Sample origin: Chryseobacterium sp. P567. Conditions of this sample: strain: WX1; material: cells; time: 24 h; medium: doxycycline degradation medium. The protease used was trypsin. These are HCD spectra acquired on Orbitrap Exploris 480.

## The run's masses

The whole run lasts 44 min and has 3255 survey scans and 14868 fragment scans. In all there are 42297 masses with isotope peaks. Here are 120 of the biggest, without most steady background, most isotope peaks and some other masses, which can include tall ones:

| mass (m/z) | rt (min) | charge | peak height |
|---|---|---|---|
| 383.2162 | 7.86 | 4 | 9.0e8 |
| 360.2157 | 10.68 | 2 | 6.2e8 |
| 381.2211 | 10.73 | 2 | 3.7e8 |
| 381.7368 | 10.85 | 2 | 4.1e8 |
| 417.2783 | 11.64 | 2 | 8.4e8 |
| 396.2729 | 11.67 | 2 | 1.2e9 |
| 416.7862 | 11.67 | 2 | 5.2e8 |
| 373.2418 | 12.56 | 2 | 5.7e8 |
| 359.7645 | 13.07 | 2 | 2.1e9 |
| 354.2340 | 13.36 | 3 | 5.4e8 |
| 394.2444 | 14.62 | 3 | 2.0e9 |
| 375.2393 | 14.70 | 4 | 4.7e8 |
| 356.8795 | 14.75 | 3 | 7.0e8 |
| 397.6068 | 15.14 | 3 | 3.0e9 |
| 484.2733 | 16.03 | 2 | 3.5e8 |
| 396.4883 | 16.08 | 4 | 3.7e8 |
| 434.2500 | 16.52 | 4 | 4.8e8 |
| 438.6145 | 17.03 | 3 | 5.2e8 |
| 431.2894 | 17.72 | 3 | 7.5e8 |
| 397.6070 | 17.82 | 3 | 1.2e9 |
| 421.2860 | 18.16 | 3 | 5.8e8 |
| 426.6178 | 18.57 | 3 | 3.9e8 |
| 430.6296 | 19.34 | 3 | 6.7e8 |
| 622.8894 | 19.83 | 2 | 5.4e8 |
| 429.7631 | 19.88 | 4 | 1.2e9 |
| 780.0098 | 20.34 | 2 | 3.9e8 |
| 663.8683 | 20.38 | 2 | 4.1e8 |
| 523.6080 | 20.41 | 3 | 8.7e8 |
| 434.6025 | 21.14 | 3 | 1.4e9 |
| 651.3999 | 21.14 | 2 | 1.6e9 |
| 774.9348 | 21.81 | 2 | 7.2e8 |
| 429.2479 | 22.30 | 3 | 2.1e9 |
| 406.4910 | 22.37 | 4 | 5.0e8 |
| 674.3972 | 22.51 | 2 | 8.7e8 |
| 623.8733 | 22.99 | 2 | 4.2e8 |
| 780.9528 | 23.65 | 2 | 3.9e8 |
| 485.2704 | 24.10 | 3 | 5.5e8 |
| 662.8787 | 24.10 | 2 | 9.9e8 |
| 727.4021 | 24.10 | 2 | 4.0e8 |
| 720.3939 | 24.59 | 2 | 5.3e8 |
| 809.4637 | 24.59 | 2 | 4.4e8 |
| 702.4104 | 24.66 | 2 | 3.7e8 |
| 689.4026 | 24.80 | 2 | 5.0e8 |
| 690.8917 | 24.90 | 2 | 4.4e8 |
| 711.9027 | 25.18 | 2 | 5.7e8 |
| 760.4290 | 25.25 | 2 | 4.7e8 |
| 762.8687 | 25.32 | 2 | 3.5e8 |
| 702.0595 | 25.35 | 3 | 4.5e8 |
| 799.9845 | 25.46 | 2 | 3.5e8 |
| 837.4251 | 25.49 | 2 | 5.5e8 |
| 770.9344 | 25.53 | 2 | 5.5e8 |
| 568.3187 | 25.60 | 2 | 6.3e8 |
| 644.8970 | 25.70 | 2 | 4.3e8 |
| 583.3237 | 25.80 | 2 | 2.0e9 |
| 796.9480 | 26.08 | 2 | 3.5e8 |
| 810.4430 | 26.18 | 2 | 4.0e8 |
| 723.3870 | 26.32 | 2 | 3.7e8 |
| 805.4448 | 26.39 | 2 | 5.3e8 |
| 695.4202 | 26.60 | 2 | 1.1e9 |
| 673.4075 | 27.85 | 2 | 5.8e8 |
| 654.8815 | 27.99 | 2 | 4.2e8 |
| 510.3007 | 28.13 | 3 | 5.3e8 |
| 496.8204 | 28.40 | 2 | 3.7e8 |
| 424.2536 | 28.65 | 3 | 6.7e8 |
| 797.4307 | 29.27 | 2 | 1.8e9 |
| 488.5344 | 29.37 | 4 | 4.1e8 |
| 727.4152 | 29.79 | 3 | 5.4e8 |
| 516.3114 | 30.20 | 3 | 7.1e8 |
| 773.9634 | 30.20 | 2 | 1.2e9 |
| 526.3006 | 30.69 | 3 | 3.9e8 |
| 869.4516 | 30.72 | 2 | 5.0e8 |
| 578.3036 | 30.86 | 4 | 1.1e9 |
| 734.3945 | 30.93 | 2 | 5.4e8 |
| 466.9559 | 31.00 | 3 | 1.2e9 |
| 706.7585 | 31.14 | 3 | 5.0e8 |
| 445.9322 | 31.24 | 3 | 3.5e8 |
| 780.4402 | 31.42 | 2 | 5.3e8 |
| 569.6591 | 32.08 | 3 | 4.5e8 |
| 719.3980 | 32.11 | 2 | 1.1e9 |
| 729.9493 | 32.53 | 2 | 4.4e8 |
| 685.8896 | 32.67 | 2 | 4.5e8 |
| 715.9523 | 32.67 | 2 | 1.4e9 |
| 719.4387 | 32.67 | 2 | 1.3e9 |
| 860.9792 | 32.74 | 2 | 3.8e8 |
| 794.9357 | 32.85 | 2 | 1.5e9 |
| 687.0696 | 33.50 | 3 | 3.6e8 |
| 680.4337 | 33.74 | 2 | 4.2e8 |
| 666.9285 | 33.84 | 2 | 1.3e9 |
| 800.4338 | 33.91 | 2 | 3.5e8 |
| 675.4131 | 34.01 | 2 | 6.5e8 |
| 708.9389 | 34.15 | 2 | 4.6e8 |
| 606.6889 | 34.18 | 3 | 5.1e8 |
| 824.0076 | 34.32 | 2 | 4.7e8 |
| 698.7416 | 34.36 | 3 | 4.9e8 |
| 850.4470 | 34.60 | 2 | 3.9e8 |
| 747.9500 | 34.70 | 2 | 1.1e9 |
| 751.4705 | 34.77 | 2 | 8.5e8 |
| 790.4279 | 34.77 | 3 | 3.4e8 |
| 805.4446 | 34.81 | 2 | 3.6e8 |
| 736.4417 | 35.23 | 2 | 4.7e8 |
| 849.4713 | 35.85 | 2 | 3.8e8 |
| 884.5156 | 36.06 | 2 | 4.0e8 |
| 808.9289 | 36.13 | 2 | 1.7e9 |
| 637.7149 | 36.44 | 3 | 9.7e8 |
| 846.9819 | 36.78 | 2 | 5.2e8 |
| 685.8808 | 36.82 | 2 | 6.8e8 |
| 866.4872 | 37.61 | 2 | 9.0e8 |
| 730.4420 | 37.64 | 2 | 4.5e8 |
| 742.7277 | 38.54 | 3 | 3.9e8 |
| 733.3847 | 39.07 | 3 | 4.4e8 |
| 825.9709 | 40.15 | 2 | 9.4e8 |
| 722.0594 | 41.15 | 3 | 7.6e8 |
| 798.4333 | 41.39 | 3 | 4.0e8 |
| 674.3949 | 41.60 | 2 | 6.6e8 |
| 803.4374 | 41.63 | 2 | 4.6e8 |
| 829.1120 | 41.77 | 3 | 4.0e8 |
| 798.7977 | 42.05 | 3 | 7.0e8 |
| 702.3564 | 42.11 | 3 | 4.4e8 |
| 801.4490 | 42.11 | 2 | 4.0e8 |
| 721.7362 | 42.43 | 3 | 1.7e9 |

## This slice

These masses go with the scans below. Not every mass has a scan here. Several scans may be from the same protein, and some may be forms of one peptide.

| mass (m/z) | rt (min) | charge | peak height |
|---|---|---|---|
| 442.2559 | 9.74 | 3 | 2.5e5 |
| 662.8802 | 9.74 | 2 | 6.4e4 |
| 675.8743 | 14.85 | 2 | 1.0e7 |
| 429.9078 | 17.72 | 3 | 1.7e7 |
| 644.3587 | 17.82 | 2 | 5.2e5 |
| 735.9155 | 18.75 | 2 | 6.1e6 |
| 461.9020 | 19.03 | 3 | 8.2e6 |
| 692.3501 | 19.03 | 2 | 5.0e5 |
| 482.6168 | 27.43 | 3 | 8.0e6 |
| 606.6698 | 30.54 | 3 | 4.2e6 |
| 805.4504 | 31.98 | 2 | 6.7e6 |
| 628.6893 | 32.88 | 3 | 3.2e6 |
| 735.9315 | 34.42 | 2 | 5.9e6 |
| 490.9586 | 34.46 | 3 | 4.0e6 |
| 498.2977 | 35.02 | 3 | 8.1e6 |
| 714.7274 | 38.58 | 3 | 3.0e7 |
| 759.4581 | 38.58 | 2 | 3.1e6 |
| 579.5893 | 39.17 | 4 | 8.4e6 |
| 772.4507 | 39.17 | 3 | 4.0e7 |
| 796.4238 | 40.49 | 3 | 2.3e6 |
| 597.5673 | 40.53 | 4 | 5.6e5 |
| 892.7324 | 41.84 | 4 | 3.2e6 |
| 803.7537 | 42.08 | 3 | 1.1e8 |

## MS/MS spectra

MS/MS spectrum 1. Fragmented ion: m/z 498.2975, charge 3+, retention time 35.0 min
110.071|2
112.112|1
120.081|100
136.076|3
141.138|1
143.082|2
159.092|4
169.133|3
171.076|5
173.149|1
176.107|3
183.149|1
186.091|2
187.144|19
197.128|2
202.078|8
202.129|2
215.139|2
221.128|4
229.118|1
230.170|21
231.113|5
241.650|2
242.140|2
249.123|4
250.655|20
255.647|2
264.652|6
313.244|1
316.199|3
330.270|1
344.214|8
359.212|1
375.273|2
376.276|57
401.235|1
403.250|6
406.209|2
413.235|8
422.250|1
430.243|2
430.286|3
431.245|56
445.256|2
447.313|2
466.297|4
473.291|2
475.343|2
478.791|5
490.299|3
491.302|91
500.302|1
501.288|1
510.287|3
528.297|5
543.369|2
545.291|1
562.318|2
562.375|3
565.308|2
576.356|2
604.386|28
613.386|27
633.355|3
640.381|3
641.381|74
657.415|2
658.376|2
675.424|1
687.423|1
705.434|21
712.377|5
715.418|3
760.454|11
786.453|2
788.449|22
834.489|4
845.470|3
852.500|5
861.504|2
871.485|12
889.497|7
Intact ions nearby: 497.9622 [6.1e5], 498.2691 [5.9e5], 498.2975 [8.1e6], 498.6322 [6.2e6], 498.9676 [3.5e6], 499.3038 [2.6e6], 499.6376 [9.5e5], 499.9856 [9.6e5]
Candidates, best first:
* (tmt)-NSPLFTIDK(tmt) (99%)
Assigned peaks:
immonium F	120.081
internal TI-CO	187.144
internal TI-H2O	197.128
internal TI	215.139
internal FT-CO	221.128
internal ID	229.118
intact tag	230.170
internal FT-H2O	231.113
internal FT	249.123
b1	344.214
y1	376.276
a2	403.250
b2-H2O	413.235
b2	431.245
y2-H2O	473.291
y2	491.302
a3	500.302
b3-H2O	510.287
b3	528.297
y3	604.386
a4	613.386
b4	641.381
y4-H2O	687.423
y4	705.434
a5	760.454
b5	788.449
y5-H2O	834.489
y5	852.500
a6	861.504
b6-H2O	871.485
b6	889.497

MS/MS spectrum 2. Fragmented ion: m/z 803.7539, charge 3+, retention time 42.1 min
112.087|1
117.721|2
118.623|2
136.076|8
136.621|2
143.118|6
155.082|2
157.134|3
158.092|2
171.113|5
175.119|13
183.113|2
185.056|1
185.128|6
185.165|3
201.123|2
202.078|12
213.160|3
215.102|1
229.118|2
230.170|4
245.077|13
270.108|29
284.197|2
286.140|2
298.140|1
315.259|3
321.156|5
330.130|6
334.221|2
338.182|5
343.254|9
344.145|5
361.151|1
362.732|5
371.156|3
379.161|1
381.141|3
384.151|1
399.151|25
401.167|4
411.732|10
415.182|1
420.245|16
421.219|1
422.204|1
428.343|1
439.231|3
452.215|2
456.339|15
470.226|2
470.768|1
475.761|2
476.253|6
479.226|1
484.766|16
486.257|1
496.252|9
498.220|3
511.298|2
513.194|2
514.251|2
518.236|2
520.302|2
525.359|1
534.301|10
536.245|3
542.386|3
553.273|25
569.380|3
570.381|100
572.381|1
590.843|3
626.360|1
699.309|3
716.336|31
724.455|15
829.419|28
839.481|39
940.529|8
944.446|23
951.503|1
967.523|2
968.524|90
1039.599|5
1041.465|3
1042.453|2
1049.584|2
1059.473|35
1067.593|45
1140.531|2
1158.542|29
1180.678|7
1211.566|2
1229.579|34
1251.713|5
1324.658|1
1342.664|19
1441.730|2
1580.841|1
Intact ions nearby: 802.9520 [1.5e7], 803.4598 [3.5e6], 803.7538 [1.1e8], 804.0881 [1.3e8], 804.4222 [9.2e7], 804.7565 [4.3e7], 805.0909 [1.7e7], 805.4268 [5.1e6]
Candidates, best first:
* (tmt)-LLNPGDEVIAVDDLYGGTYR (99%)
Assigned peaks:
immonium R-NH3	112.087
immonium Y	136.076
internal AV-CO	143.118
internal PG	155.082
internal IA-CO	157.134
y1-NH3	158.092
internal AV	171.113
y1	175.119
internal IA	185.128
internal VI-CO	185.165
internal EV-CO	201.123
internal VI	213.160
internal VD	215.102
internal EV	229.118
intact tag	230.170
internal DE	245.077
internal PGD	270.108
internal VIA	284.197
internal AVD	286.140
a1	315.259
y2-NH3	321.156
internal VDD	330.130
y2	338.182
b1	343.254
internal DEV	344.145
internal YGGT	379.161
internal NPGD	384.151
internal PGDE	399.151
internal GDEV	401.167
y3-H2O	421.219
y3-NH3	422.204
a2	428.343
y3	439.231
b2	456.339
y4-NH3	479.226
y4	496.252
internal PGDEV	498.220
y5-NH3	536.245
a3	542.386
y5	553.273
b3	570.381
y6-NH3	699.309
y6	716.336
b5	724.455
y7	829.419
b6	839.481
a7	940.529
y8	944.446
b7-NH3	951.503
b7	968.524
a8	1039.599
y9-H2O	1041.465
y9-NH3	1042.453
b8-H2O	1049.584
y9	1059.473
b8	1067.593
y10-H2O	1140.531
y10	1158.542
b9	1180.678
y11-H2O	1211.566
y11	1229.579
b10	1251.713
y12-H2O	1324.658
y12	1342.664
y13	1441.730
b13	1580.841

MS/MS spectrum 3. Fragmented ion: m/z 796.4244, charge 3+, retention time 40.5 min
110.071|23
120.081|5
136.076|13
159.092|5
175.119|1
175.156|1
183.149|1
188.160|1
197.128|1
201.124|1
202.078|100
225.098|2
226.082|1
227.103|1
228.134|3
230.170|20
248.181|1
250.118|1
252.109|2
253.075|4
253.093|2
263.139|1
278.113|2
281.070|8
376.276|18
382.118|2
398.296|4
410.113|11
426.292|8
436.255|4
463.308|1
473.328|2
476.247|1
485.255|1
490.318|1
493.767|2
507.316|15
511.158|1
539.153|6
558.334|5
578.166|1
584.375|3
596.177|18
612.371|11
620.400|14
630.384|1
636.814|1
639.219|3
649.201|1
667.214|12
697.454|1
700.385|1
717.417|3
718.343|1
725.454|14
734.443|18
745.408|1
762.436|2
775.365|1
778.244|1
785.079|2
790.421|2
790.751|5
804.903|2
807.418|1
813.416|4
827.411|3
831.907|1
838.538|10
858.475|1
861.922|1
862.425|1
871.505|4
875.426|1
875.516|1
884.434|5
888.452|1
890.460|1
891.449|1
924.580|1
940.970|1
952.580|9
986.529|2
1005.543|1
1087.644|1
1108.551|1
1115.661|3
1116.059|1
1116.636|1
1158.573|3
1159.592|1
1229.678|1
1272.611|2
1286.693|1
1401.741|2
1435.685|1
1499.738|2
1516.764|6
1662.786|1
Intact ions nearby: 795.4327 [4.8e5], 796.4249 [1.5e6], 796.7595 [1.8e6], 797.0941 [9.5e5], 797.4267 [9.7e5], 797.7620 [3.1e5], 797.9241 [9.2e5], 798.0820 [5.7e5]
Candidates, best first:
* (tmt)-PVWLLNYNGDDHNLMK(tmt) (99%)
Assigned peaks:
immonium H	110.071
immonium Y	136.076
immonium W	159.092
internal DH-CO	225.098
internal LN	228.134
intact tag	230.170
internal NY-CO	250.118
internal HN	252.109
internal DH	253.093
internal NY	278.113
y1	376.276
a2	398.296
b2	426.292
y5^2	436.255
y6-NH3^2	485.255
y6^2	493.767
y2	507.316
a3	584.375
b3	612.371
y3	620.400
y9^2	636.814
y4-NH3	717.417
y10^2	718.343
b4	725.454
y4	734.443
y11^2	775.365
precursor-H2O^3	790.421
precursor-NH3^3	790.751
b12^2	827.411
y12^2	831.907
b5	838.538
y5	871.505
b13-H2O^2	875.426
b13^2	884.434
y13^2	888.452
b14^2	940.970
b6	952.580
y6	986.529
y8	1158.573
b8	1229.678
y9	1272.611
b10	1401.741
y10	1435.685
b11-NH3	1499.738
b11	1516.764

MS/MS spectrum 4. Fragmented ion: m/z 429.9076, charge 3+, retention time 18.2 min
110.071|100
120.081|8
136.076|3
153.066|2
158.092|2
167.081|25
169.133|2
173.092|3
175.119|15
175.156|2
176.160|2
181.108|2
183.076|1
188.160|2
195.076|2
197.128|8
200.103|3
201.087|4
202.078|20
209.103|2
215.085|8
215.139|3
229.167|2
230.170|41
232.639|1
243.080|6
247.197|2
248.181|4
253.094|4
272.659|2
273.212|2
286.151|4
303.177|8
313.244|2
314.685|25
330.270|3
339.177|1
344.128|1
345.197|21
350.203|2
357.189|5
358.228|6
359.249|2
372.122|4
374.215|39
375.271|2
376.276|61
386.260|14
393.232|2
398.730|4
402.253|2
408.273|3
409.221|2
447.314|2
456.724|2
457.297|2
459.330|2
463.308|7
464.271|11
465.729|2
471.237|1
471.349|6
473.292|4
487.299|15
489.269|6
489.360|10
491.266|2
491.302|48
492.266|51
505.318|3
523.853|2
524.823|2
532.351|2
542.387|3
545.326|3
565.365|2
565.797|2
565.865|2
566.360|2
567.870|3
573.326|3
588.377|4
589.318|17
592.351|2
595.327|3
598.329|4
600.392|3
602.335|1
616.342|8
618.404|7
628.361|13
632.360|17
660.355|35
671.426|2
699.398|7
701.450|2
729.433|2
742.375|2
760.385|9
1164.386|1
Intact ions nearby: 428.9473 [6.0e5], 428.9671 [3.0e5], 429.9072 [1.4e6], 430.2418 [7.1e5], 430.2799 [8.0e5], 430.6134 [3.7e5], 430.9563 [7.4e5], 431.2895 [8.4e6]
Candidates, best first:
* (tmt)-DFPAHDK(tmt) (99%)
Assigned peaks:
immonium H	110.071
immonium F	120.081
internal AH-CO	181.108
internal AH	209.103
intact tag	230.170
internal HD	253.094
y3^2	314.685
b1	345.197
y4^2	350.203
y1-NH3	359.249
y1	376.276
y5^2	398.730
b6^2	456.724
a2	464.271
y2-H2O	473.292
y2	491.302
b2	492.266
b3	589.318
y3	628.361
a4	632.360
b4	660.355
y4	699.398

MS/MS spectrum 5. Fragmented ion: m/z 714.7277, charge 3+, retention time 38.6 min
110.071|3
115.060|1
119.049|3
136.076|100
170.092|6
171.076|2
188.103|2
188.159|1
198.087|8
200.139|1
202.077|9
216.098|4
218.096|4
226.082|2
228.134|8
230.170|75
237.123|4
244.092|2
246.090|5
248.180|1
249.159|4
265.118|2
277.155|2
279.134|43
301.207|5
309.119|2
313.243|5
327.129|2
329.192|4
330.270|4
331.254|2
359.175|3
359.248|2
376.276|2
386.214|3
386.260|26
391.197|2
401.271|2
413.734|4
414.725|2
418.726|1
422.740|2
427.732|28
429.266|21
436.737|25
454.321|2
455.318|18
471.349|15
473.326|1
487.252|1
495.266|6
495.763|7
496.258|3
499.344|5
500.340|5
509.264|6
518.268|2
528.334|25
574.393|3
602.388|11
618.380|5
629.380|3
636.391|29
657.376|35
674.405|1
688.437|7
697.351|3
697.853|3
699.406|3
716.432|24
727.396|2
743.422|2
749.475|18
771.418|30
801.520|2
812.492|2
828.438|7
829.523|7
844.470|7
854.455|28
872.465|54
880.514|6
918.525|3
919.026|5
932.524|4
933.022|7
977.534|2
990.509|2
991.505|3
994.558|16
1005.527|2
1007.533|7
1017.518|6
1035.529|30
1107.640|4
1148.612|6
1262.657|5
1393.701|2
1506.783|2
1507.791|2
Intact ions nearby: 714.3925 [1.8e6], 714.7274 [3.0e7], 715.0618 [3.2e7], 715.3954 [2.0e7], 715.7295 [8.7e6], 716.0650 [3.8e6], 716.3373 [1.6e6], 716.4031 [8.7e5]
Candidates, best first:
* (tmt)-AQVENTYINMIK(tmt)PY (99%)
Assigned peaks:
immonium Y	136.076
internal NT-CO	188.103
internal NT-H2O	198.087
internal QV-CO	200.139
internal NT	216.098
internal NM-CO	218.096
internal EN-H2O	226.082
internal QV	228.134
intact tag	230.170
internal TY-CO	237.123
internal EN	244.092
internal NM	246.090
internal YI-CO	249.159
internal TY	265.118
internal YI	277.155
y2	279.134
b1	301.207
internal INM	359.175
internal YIN	391.197
a2	401.271
b2	429.266
internal K(tmt)P	455.318
internal IK(tmt)	471.349
a3	500.340
b3	528.334
internal MIK(tmt)	602.388
y3-H2O	618.380
a4	629.380
y3	636.391
b4	657.376
internal NMIK(tmt)	716.432
a5	743.422
y4	749.475
b5	771.418
a6	844.470
b6-H2O	854.455
b6	872.465
y5	880.514
b12^2	932.524
b12^2+i	933.022
y6-NH3	977.534
y6	994.558
a7	1007.533
b7-H2O	1017.518
b7	1035.529
y7	1107.640
b8	1148.612
b9	1262.657
b10	1393.701
b11	1506.783
b11+i	1507.791

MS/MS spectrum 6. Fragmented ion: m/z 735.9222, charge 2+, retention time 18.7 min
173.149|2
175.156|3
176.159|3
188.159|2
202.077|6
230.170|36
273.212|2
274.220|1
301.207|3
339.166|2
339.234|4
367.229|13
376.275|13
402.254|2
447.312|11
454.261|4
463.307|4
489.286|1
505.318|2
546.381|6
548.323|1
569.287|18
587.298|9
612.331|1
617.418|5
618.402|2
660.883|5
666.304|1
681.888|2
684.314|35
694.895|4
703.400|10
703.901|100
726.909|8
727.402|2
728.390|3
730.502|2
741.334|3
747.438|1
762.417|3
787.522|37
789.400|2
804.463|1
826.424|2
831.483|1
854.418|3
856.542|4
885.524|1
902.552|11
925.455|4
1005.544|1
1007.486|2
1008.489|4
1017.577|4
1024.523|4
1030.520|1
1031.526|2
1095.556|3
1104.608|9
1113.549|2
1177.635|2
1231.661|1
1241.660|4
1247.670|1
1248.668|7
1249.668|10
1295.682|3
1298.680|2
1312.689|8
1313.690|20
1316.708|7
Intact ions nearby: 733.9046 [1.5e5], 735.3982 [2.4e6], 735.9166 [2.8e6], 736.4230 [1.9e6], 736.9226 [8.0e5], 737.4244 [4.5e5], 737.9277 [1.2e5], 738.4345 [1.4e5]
Candidates, best first:
* (tmt)-HSDN(deam)GLAVAK(tmt) (99%)
Assigned peaks:
intact tag	230.170
a1	339.234
b1	367.229
y1	376.275
y2	447.312
b2	454.261
y3	546.381
b3	569.287
y4	617.418
b4-H2O	666.304
b4	684.314
precursor-H2O^2	726.909
precursor-NH3^2	727.402
y5	730.502
b5	741.334
y6	787.522
a6	826.424
b6	854.418
y7-NH3	885.524
y7	902.552
b7	925.455
y8	1017.577
b8	1024.523
b9	1095.556
y9	1104.608

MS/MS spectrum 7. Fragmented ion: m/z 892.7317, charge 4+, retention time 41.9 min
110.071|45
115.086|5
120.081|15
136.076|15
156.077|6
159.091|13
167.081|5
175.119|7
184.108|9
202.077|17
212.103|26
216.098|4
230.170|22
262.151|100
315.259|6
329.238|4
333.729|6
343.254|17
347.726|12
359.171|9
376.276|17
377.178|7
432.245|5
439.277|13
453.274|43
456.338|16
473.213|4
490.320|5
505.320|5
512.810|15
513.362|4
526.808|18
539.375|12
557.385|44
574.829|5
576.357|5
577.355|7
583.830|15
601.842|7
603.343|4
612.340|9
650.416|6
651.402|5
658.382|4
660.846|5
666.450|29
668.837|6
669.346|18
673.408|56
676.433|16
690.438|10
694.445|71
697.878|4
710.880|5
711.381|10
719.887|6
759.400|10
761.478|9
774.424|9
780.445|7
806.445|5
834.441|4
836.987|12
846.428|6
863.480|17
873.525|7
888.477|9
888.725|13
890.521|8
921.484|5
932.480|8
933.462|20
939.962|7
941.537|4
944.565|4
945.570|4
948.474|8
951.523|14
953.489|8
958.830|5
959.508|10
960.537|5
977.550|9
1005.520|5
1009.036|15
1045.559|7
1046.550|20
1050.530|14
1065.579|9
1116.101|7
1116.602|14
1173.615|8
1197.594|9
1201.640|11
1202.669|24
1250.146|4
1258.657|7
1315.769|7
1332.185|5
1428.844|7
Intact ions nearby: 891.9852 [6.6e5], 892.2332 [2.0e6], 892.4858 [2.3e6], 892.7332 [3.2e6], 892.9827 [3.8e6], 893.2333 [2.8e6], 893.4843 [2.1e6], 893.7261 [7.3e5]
Candidates, best first:
* (tmt)-VFTLAESLGGVESLAN(deam)HPALM(ox)THASIPAEK(tmt) isolated at M+2 (85%)
* something unlisted (15%)
Assigned peaks:
immonium H	110.071
immonium F	120.081
intact tag	230.170
b1	329.238
y1	376.276
y2	505.320
y3	576.357
b3	577.355
y4	673.408
b4	690.438
b5	761.478
y6	873.525
b6	890.521
y7	944.565
y7+i	945.570
b7	977.550

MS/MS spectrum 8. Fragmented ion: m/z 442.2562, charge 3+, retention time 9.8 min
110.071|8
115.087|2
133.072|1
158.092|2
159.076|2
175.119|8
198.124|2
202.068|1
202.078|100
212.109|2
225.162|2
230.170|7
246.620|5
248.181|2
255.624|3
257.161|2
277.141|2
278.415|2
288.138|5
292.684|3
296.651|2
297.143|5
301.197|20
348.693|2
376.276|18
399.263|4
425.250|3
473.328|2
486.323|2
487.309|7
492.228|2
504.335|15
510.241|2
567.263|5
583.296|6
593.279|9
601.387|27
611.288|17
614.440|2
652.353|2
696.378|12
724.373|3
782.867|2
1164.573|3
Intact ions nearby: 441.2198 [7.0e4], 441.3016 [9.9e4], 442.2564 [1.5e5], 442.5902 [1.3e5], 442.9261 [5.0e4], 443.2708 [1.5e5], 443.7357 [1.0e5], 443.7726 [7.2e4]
Candidates, best first:
* RHESTIPQK(tmt) (99%)
Assigned peaks:
immonium H	110.071
b3^2	212.109
intact tag	230.170
b4-H2O^2	246.620
b4^2	255.624
b2-NH3	277.141
y3-NH3^2	292.684
b5-H2O^2	297.143
y3^2	301.197
y1	376.276
y2-H2O	486.323
y2-NH3	487.309
b4-H2O	492.228
y2	504.335
b4	510.241
a5	583.296
b5-H2O	593.279
y3	601.387
b5	611.288
a6	696.378
b6	724.373

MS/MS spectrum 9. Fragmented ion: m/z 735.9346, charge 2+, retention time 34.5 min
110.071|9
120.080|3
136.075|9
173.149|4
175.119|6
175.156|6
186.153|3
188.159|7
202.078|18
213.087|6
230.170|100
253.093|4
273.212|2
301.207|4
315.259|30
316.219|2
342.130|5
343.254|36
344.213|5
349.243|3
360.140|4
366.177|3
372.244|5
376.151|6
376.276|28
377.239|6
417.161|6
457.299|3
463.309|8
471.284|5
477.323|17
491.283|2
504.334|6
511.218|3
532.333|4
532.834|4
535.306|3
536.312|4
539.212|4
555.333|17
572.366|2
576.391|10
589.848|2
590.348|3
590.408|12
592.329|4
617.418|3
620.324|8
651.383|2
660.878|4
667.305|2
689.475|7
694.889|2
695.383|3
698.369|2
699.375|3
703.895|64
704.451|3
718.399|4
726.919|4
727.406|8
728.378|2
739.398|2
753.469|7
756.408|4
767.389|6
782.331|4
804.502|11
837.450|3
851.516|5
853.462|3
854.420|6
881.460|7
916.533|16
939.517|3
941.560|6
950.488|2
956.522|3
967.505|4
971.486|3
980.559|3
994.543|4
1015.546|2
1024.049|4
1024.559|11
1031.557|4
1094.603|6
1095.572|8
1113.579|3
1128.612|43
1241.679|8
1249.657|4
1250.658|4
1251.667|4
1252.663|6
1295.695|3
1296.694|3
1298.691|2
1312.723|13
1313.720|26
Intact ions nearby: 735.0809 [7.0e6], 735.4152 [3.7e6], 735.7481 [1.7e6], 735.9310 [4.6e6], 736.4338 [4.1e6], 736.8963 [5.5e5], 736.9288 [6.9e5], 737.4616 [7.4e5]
Candidates, best first:
* (tmt)-LPDYYITK(tmt) (99%)
Assigned peaks:
immonium Y	136.075
intact tag	230.170
a1	315.259
b1	343.254
internal PDY	376.151
y1	376.276
y4^2	377.239
y2	477.323
internal PDYY	539.212
b3	555.333
y3	590.408
b4	718.399
y4	753.469
a5	853.462
b5	881.460
y5	916.533
b6	994.543
y6	1031.557
y7	1128.612

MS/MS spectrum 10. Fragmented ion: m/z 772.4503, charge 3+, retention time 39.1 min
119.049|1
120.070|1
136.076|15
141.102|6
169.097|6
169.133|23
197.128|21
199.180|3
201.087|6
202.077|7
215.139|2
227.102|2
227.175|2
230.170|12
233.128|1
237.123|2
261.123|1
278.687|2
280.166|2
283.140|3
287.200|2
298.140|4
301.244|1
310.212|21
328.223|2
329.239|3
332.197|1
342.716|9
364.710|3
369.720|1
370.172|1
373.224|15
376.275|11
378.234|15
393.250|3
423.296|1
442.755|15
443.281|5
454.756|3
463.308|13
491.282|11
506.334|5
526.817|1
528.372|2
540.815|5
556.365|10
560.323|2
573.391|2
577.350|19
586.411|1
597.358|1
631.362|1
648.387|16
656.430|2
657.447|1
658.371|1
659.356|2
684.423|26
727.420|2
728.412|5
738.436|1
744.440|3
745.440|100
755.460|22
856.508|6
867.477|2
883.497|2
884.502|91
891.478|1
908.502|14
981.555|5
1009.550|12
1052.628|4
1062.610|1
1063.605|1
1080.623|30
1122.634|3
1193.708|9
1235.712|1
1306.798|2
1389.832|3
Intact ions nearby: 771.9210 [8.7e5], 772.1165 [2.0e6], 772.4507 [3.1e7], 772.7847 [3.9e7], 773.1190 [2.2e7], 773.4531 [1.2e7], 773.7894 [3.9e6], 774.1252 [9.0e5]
Candidates, best first:
* (tmt)-VNLQAEPVLLTYPANSK(tmt) (99%)
Assigned peaks:
immonium Y	136.076
internal PA-CO	141.102
internal PA	169.097
internal PV-CO	169.133
internal PV	197.128
internal LL-CO	199.180
internal AE	201.087
internal LT	215.139
internal EP	227.102
internal LL	227.175
intact tag	230.170
internal YP-CO	233.128
internal YP	261.123
internal PAN	283.140
internal AEP	298.140
a1	301.244
internal PVL	310.212
internal LLT	328.223
b1	329.239
y5-NH3^2	364.710
internal PANS	370.172
y5^2	373.224
y1	376.275
internal PVLL	423.296
b2	443.281
y6^2	454.756
y2	463.308
a3	528.372
b3	556.365
y3-NH3	560.323
y3	577.350
y4-NH3	631.362
y4	648.387
a4	656.430
b4	684.423
y5-NH3	728.412
b5-NH3	738.436
y5	745.440
b5	755.460
a6	856.508
b6-NH3	867.477
b6	884.502
y6-NH3	891.478
y6	908.502
b7	981.555
y7	1009.550
a8	1052.628
b8-H2O	1062.610
b8-NH3	1063.605
b8	1080.623
y8	1122.634
b9	1193.708
y9	1235.712
b10	1306.798
b11-H2O	1389.832

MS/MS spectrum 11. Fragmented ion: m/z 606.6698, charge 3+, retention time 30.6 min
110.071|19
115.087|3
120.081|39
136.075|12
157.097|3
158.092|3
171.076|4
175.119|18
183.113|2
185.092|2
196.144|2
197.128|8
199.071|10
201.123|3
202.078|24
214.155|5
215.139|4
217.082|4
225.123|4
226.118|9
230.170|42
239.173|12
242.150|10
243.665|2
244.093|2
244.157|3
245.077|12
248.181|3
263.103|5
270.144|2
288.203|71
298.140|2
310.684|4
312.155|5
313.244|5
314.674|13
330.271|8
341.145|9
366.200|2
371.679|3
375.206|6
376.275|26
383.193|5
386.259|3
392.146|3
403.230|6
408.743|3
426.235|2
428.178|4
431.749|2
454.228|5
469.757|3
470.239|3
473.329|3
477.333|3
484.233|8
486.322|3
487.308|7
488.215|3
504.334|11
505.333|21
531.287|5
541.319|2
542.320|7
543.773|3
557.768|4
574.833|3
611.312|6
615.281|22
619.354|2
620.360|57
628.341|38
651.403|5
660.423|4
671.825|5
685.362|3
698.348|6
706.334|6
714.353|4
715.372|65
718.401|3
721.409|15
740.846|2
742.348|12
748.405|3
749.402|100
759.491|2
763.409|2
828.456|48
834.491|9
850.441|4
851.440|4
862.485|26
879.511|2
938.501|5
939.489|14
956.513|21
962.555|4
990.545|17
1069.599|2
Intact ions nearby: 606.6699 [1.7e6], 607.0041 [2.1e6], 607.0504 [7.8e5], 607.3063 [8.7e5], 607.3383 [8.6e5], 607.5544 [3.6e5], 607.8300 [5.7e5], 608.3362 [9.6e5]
Candidates, best first:
* K(tmt)FDELQISPQDIR (99%)
Assigned peaks:
immonium F	120.081
internal SP-CO	157.097
y1-NH3	158.092
y1	175.119
internal IS-H2O	183.113
internal SP	185.092
internal IS	201.123
internal LQ-CO	214.155
internal DE-CO	217.082
internal PQ	226.118
intact tag	230.170
internal LQ	242.150
internal QD	244.093
internal DE	245.077
internal FD	263.103
y2	288.203
b3^2	310.684
y5^2	314.674
a1	330.271
internal PQD	341.145
b4-H2O^2	366.200
b4^2	375.206
internal FDE	392.146
y3	403.230
internal QISP	426.235
internal SPQD	428.178
b5^2	431.749
internal PQDI	454.228
y8-H2O^2	469.757
a2	477.333
b2	505.333
y4	531.287
y5-NH3	611.312
b3	620.360
y5	628.341
y6-NH3	698.348
y6	715.372
a4	721.409
b4	749.402
y7	828.456
a5	834.491
b5	862.485
y8-H2O	938.501
y8-NH3	939.489
y8	956.513
a6	962.555
b6	990.545
y9	1069.599

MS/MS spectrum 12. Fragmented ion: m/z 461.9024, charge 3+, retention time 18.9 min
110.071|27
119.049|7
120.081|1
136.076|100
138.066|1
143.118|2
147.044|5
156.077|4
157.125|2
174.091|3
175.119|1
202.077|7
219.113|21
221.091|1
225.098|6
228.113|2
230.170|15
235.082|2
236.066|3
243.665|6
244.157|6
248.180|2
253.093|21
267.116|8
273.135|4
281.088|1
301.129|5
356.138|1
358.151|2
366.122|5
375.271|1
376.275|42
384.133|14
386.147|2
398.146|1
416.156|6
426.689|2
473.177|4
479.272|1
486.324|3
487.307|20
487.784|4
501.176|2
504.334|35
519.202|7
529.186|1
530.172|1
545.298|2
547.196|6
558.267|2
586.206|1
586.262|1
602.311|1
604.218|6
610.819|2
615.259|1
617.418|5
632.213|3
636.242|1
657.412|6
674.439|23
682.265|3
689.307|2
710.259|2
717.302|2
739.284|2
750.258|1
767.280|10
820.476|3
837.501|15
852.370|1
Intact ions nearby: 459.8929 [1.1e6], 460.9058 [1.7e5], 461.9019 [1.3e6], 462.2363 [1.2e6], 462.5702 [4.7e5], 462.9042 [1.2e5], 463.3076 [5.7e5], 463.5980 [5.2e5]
Candidates, best first:
* YMDHYGIQK(tmt) (99%)
Assigned peaks:
immonium H	110.071
immonium Y	136.076
internal YG	221.091
internal DH-CO	225.098
intact tag	230.170
y2-NH3^2	244.157
internal DH	253.093
a2	267.116
internal HY-CO	273.135
internal HY	301.129
internal HYG	358.151
y1	376.275
internal MDH	384.133
internal DHY	416.156
internal DHYG	473.177
y6-NH3^2	479.272
y2-H2O	486.324
y2-NH3	487.307
y6^2	487.784
y2	504.334
a4	519.202
b4-H2O	529.186
y7^2	545.298
b4	547.196
y8^2	610.819
y3	617.418
y4-NH3	657.412
y4	674.439
a5	682.265
b5	710.259
a6	739.284
b6	767.280
y5-NH3	820.476
y5	837.501

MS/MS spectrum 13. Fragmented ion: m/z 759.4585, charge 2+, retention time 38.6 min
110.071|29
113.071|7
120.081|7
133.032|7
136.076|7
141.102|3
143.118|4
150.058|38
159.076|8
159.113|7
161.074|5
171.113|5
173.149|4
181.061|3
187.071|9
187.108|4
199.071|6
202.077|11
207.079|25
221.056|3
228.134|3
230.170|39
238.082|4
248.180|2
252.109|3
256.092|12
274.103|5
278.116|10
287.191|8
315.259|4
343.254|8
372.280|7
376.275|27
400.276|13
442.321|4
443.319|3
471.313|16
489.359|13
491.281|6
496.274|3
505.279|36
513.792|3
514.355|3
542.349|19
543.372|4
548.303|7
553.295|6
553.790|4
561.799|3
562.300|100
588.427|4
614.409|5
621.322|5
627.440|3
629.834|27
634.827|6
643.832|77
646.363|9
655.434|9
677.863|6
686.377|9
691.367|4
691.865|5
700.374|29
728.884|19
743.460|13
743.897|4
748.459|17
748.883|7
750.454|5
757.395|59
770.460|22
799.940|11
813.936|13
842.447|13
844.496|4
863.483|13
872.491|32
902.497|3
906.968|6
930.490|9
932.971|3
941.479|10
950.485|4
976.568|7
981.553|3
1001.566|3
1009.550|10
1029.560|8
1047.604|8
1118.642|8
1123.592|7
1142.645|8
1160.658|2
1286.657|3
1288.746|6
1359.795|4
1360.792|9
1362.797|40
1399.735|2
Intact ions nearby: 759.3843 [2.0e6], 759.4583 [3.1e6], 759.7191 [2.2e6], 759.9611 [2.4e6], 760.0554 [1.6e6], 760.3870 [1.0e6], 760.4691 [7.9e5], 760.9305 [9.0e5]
Candidates, best first:
* (tmt)-GLAAIDC(cam)VLK(tmt) (99%)
Assigned peaks:
intact tag	230.170
b1	287.191
a2	372.280
y1	376.275
b2	400.276
a3	443.319
b3	471.313
y2	489.359
a4	514.355
b4	542.349
y3	588.427
a5	627.440
b5	655.434
y4	748.459
precursor-H2O^2	750.454
b6	770.460
y5	863.483
a7	902.497
b7	930.490
y6	976.568
a8	1001.566
b8	1029.560
y7	1047.604
y8	1118.642
b9	1142.645

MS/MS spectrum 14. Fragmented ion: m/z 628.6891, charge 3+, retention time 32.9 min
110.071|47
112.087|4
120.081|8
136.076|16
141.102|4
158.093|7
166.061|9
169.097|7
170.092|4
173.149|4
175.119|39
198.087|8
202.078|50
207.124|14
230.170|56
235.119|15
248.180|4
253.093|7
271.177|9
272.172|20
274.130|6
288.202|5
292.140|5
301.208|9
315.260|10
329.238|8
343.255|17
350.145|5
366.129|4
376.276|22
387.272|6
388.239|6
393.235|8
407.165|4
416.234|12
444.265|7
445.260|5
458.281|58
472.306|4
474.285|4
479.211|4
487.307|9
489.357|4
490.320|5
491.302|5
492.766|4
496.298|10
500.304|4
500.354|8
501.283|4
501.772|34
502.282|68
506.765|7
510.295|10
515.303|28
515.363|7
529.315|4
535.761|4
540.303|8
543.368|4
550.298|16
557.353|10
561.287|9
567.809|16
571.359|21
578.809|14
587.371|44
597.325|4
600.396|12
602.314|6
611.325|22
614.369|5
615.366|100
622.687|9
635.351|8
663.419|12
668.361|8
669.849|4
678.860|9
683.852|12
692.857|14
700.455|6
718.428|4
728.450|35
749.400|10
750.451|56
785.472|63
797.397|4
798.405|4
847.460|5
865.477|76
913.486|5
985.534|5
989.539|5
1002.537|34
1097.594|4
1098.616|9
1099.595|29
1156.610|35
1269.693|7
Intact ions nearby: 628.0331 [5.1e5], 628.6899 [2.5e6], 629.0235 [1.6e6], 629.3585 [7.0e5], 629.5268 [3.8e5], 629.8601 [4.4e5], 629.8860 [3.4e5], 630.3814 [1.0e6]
Candidates, best first:
* (tmt)-ASGGILGPHDSYLVLR (99%)
Assigned peaks:
immonium H	110.071
immonium R-NH3	112.087
immonium Y	136.076
y1-NH3	158.093
y1	175.119
internal PH-CO	207.124
intact tag	230.170
internal PH	235.119
internal HD	253.093
y2-NH3	271.177
y2	288.202
internal GPH	292.140
b1	301.208
internal PHD	350.145
internal DSY	366.129
y3	387.272
b2	388.239
internal GPHD	407.165
b3	445.260
a4	474.285
internal DSYL	479.211
y8-H2O^2	492.766
y4	500.354
y8^2	501.772
b4	502.282
b9^2	510.295
y9^2	550.298
b10^2	567.809
y10^2	578.809
a5	587.371
b11-H2O^2	602.314
b11^2	611.325
b5	615.366
precursor-H2O^3	622.687
y11^2	635.351
y5	663.419
b12-H2O^2	683.852
b12^2	692.857
a6	700.455
b6	728.450
b13^2	749.400
y6	750.451
b7	785.472
y7-H2O	847.460
y7	865.477
y8	1002.537
y9	1099.595
y10	1156.610
y11	1269.693

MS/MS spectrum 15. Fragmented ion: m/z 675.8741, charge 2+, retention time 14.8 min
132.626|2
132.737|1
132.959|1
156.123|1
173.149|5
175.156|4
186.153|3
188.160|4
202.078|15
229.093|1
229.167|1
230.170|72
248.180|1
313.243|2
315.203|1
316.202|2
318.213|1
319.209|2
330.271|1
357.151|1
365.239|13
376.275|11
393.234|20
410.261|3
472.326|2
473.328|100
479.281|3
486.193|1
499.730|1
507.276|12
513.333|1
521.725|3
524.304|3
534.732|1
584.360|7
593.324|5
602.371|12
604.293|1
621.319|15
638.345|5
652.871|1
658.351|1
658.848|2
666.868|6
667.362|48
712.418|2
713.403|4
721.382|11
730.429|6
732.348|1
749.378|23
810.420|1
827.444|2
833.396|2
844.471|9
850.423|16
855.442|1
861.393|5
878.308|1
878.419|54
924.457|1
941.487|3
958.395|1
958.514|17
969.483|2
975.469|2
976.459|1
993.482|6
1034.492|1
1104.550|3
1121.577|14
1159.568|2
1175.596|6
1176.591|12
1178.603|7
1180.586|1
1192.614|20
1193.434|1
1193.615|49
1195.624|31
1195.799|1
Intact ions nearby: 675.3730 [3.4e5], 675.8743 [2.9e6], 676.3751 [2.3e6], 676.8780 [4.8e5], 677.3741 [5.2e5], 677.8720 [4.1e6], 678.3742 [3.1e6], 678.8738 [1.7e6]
Candidates, best first:
* (tmt)-YNNQEPK(tmt) (99%)
Assigned peaks:
internal NN	229.093
intact tag	230.170
internal NNQ	357.151
a1	365.239
y1	376.275
b1	393.234
y2	473.328
a2	479.281
internal NNQE	486.193
b2	507.276
y3-H2O	584.360
a3	593.324
y3	602.371
b3-NH3	604.293
b3	621.319
precursor-H2O^2	666.868
precursor-NH3^2	667.362
y4-H2O	712.418
y4-NH3	713.403
a4	721.382
y4	730.429
b4-NH3	732.348
b4	749.378
y5-NH3	827.444
y5	844.471
a5	850.423
b5-NH3	861.393
b5	878.419
y6-NH3	941.487
y6	958.514
b6	975.469

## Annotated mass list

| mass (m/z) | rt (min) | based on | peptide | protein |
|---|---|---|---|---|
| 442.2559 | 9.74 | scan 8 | RHESTIPQK(tmt) | DUF1015 domain-containing protein (A0A411DT80) |
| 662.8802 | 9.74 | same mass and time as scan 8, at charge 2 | RHESTIPQK(tmt) | DUF1015 domain-containing protein (A0A411DT80) |
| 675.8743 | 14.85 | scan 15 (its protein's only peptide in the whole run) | (tmt)-YNNQEPK(tmt) | HAD family hydrolase (A0A411DP57) (rests on one peptide) |
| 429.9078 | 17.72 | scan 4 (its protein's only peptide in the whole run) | (tmt)-DFPAHDK(tmt) | Glycosyltransferase (A0A411DHW8) (rests on one peptide) |
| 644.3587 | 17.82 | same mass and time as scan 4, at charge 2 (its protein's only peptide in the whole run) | (tmt)-DFPAHDK(tmt) | Glycosyltransferase (A0A411DHW8) (rests on one peptide) |
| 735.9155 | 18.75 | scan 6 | (tmt)-HSDN(deam)GLAVAK(tmt) | Cystathionine gamma-synthase (A0AAD0YTK4) |
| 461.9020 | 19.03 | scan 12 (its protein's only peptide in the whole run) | YMDHYGIQK(tmt) | Alpha/beta fold hydrolase (A0AAD0YVC8) (rests on one peptide) |
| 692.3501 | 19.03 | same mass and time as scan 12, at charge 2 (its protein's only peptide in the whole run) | YMDHYGIQK(tmt) | Alpha/beta fold hydrolase (A0AAD0YVC8) (rests on one peptide) |
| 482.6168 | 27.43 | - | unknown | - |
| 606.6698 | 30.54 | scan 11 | K(tmt)FDELQISPQDIR | Phenylacetate-coenzyme A ligase (A0A411DSI5) |
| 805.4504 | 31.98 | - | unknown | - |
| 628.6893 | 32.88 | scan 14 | (tmt)-ASGGILGPHDSYLVLR | Cystathionine gamma-synthase (A0AAD0YTK4) |
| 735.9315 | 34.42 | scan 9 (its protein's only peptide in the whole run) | (tmt)-LPDYYITK(tmt) | Ribonuclease (A0A411DJ90) (rests on one peptide) |
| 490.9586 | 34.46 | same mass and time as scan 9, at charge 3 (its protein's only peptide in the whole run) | (tmt)-LPDYYITK(tmt) | Ribonuclease (A0A411DJ90) (rests on one peptide) |
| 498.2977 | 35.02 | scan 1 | (tmt)-NSPLFTIDK(tmt) | S9 family peptidase (A0A411DKF9) |
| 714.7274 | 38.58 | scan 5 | (tmt)-AQVENTYINMIK(tmt)PY | DUF1015 domain-containing protein (A0A411DT80) |
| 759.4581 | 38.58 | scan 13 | (tmt)-GLAAIDC(cam)VLK(tmt) | Cystathionine gamma-synthase (A0AAD0YTK4) |
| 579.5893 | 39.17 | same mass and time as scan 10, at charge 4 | (tmt)-VNLQAEPVLLTYPANSK(tmt) | DUF1015 domain-containing protein (A0A411DT80) |
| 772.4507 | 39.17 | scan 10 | (tmt)-VNLQAEPVLLTYPANSK(tmt) | DUF1015 domain-containing protein (A0A411DT80) |
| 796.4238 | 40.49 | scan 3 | (tmt)-PVWLLNYNGDDHNLMK(tmt) | S9 family peptidase (A0A411DKF9) |
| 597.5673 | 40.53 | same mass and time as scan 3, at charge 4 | (tmt)-PVWLLNYNGDDHNLMK(tmt) | S9 family peptidase (A0A411DKF9) |
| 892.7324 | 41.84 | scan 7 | (tmt)-VFTLAESLGGVESLAN(deam)HPALM(ox)THASIPAEK(tmt) isolated at M+2 | Cystathionine gamma-synthase (A0AAD0YTK4) |
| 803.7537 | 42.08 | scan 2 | (tmt)-LLNPGDEVIAVDDLYGGTYR | Cystathionine gamma-synthase (A0AAD0YTK4) |

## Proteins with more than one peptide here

- Scans 1 and 3: 2 peptides of S9 family peptidase (EU348_06390, A0A411DKF9, Chryseobacterium indologenes). These scans cover residues 856-864 and 898-913 of its 964 residues.
- Scans 2, 6, 7, 13 and 14: 5 peptides of Cystathionine gamma-synthase (EG352_09805, A0AAD0YTK4, Chryseobacterium indologenes). These scans cover residues 74-103, 225-240, 252-261 and 318-347 of its 379 residues.
- Scans 5, 8 and 10: 3 peptides of DUF1015 domain-containing protein (EU348_21265, A0A411DT80, Chryseobacterium indologenes). These scans cover residues 37-50, 117-125 and 136-152 of its 414 residues.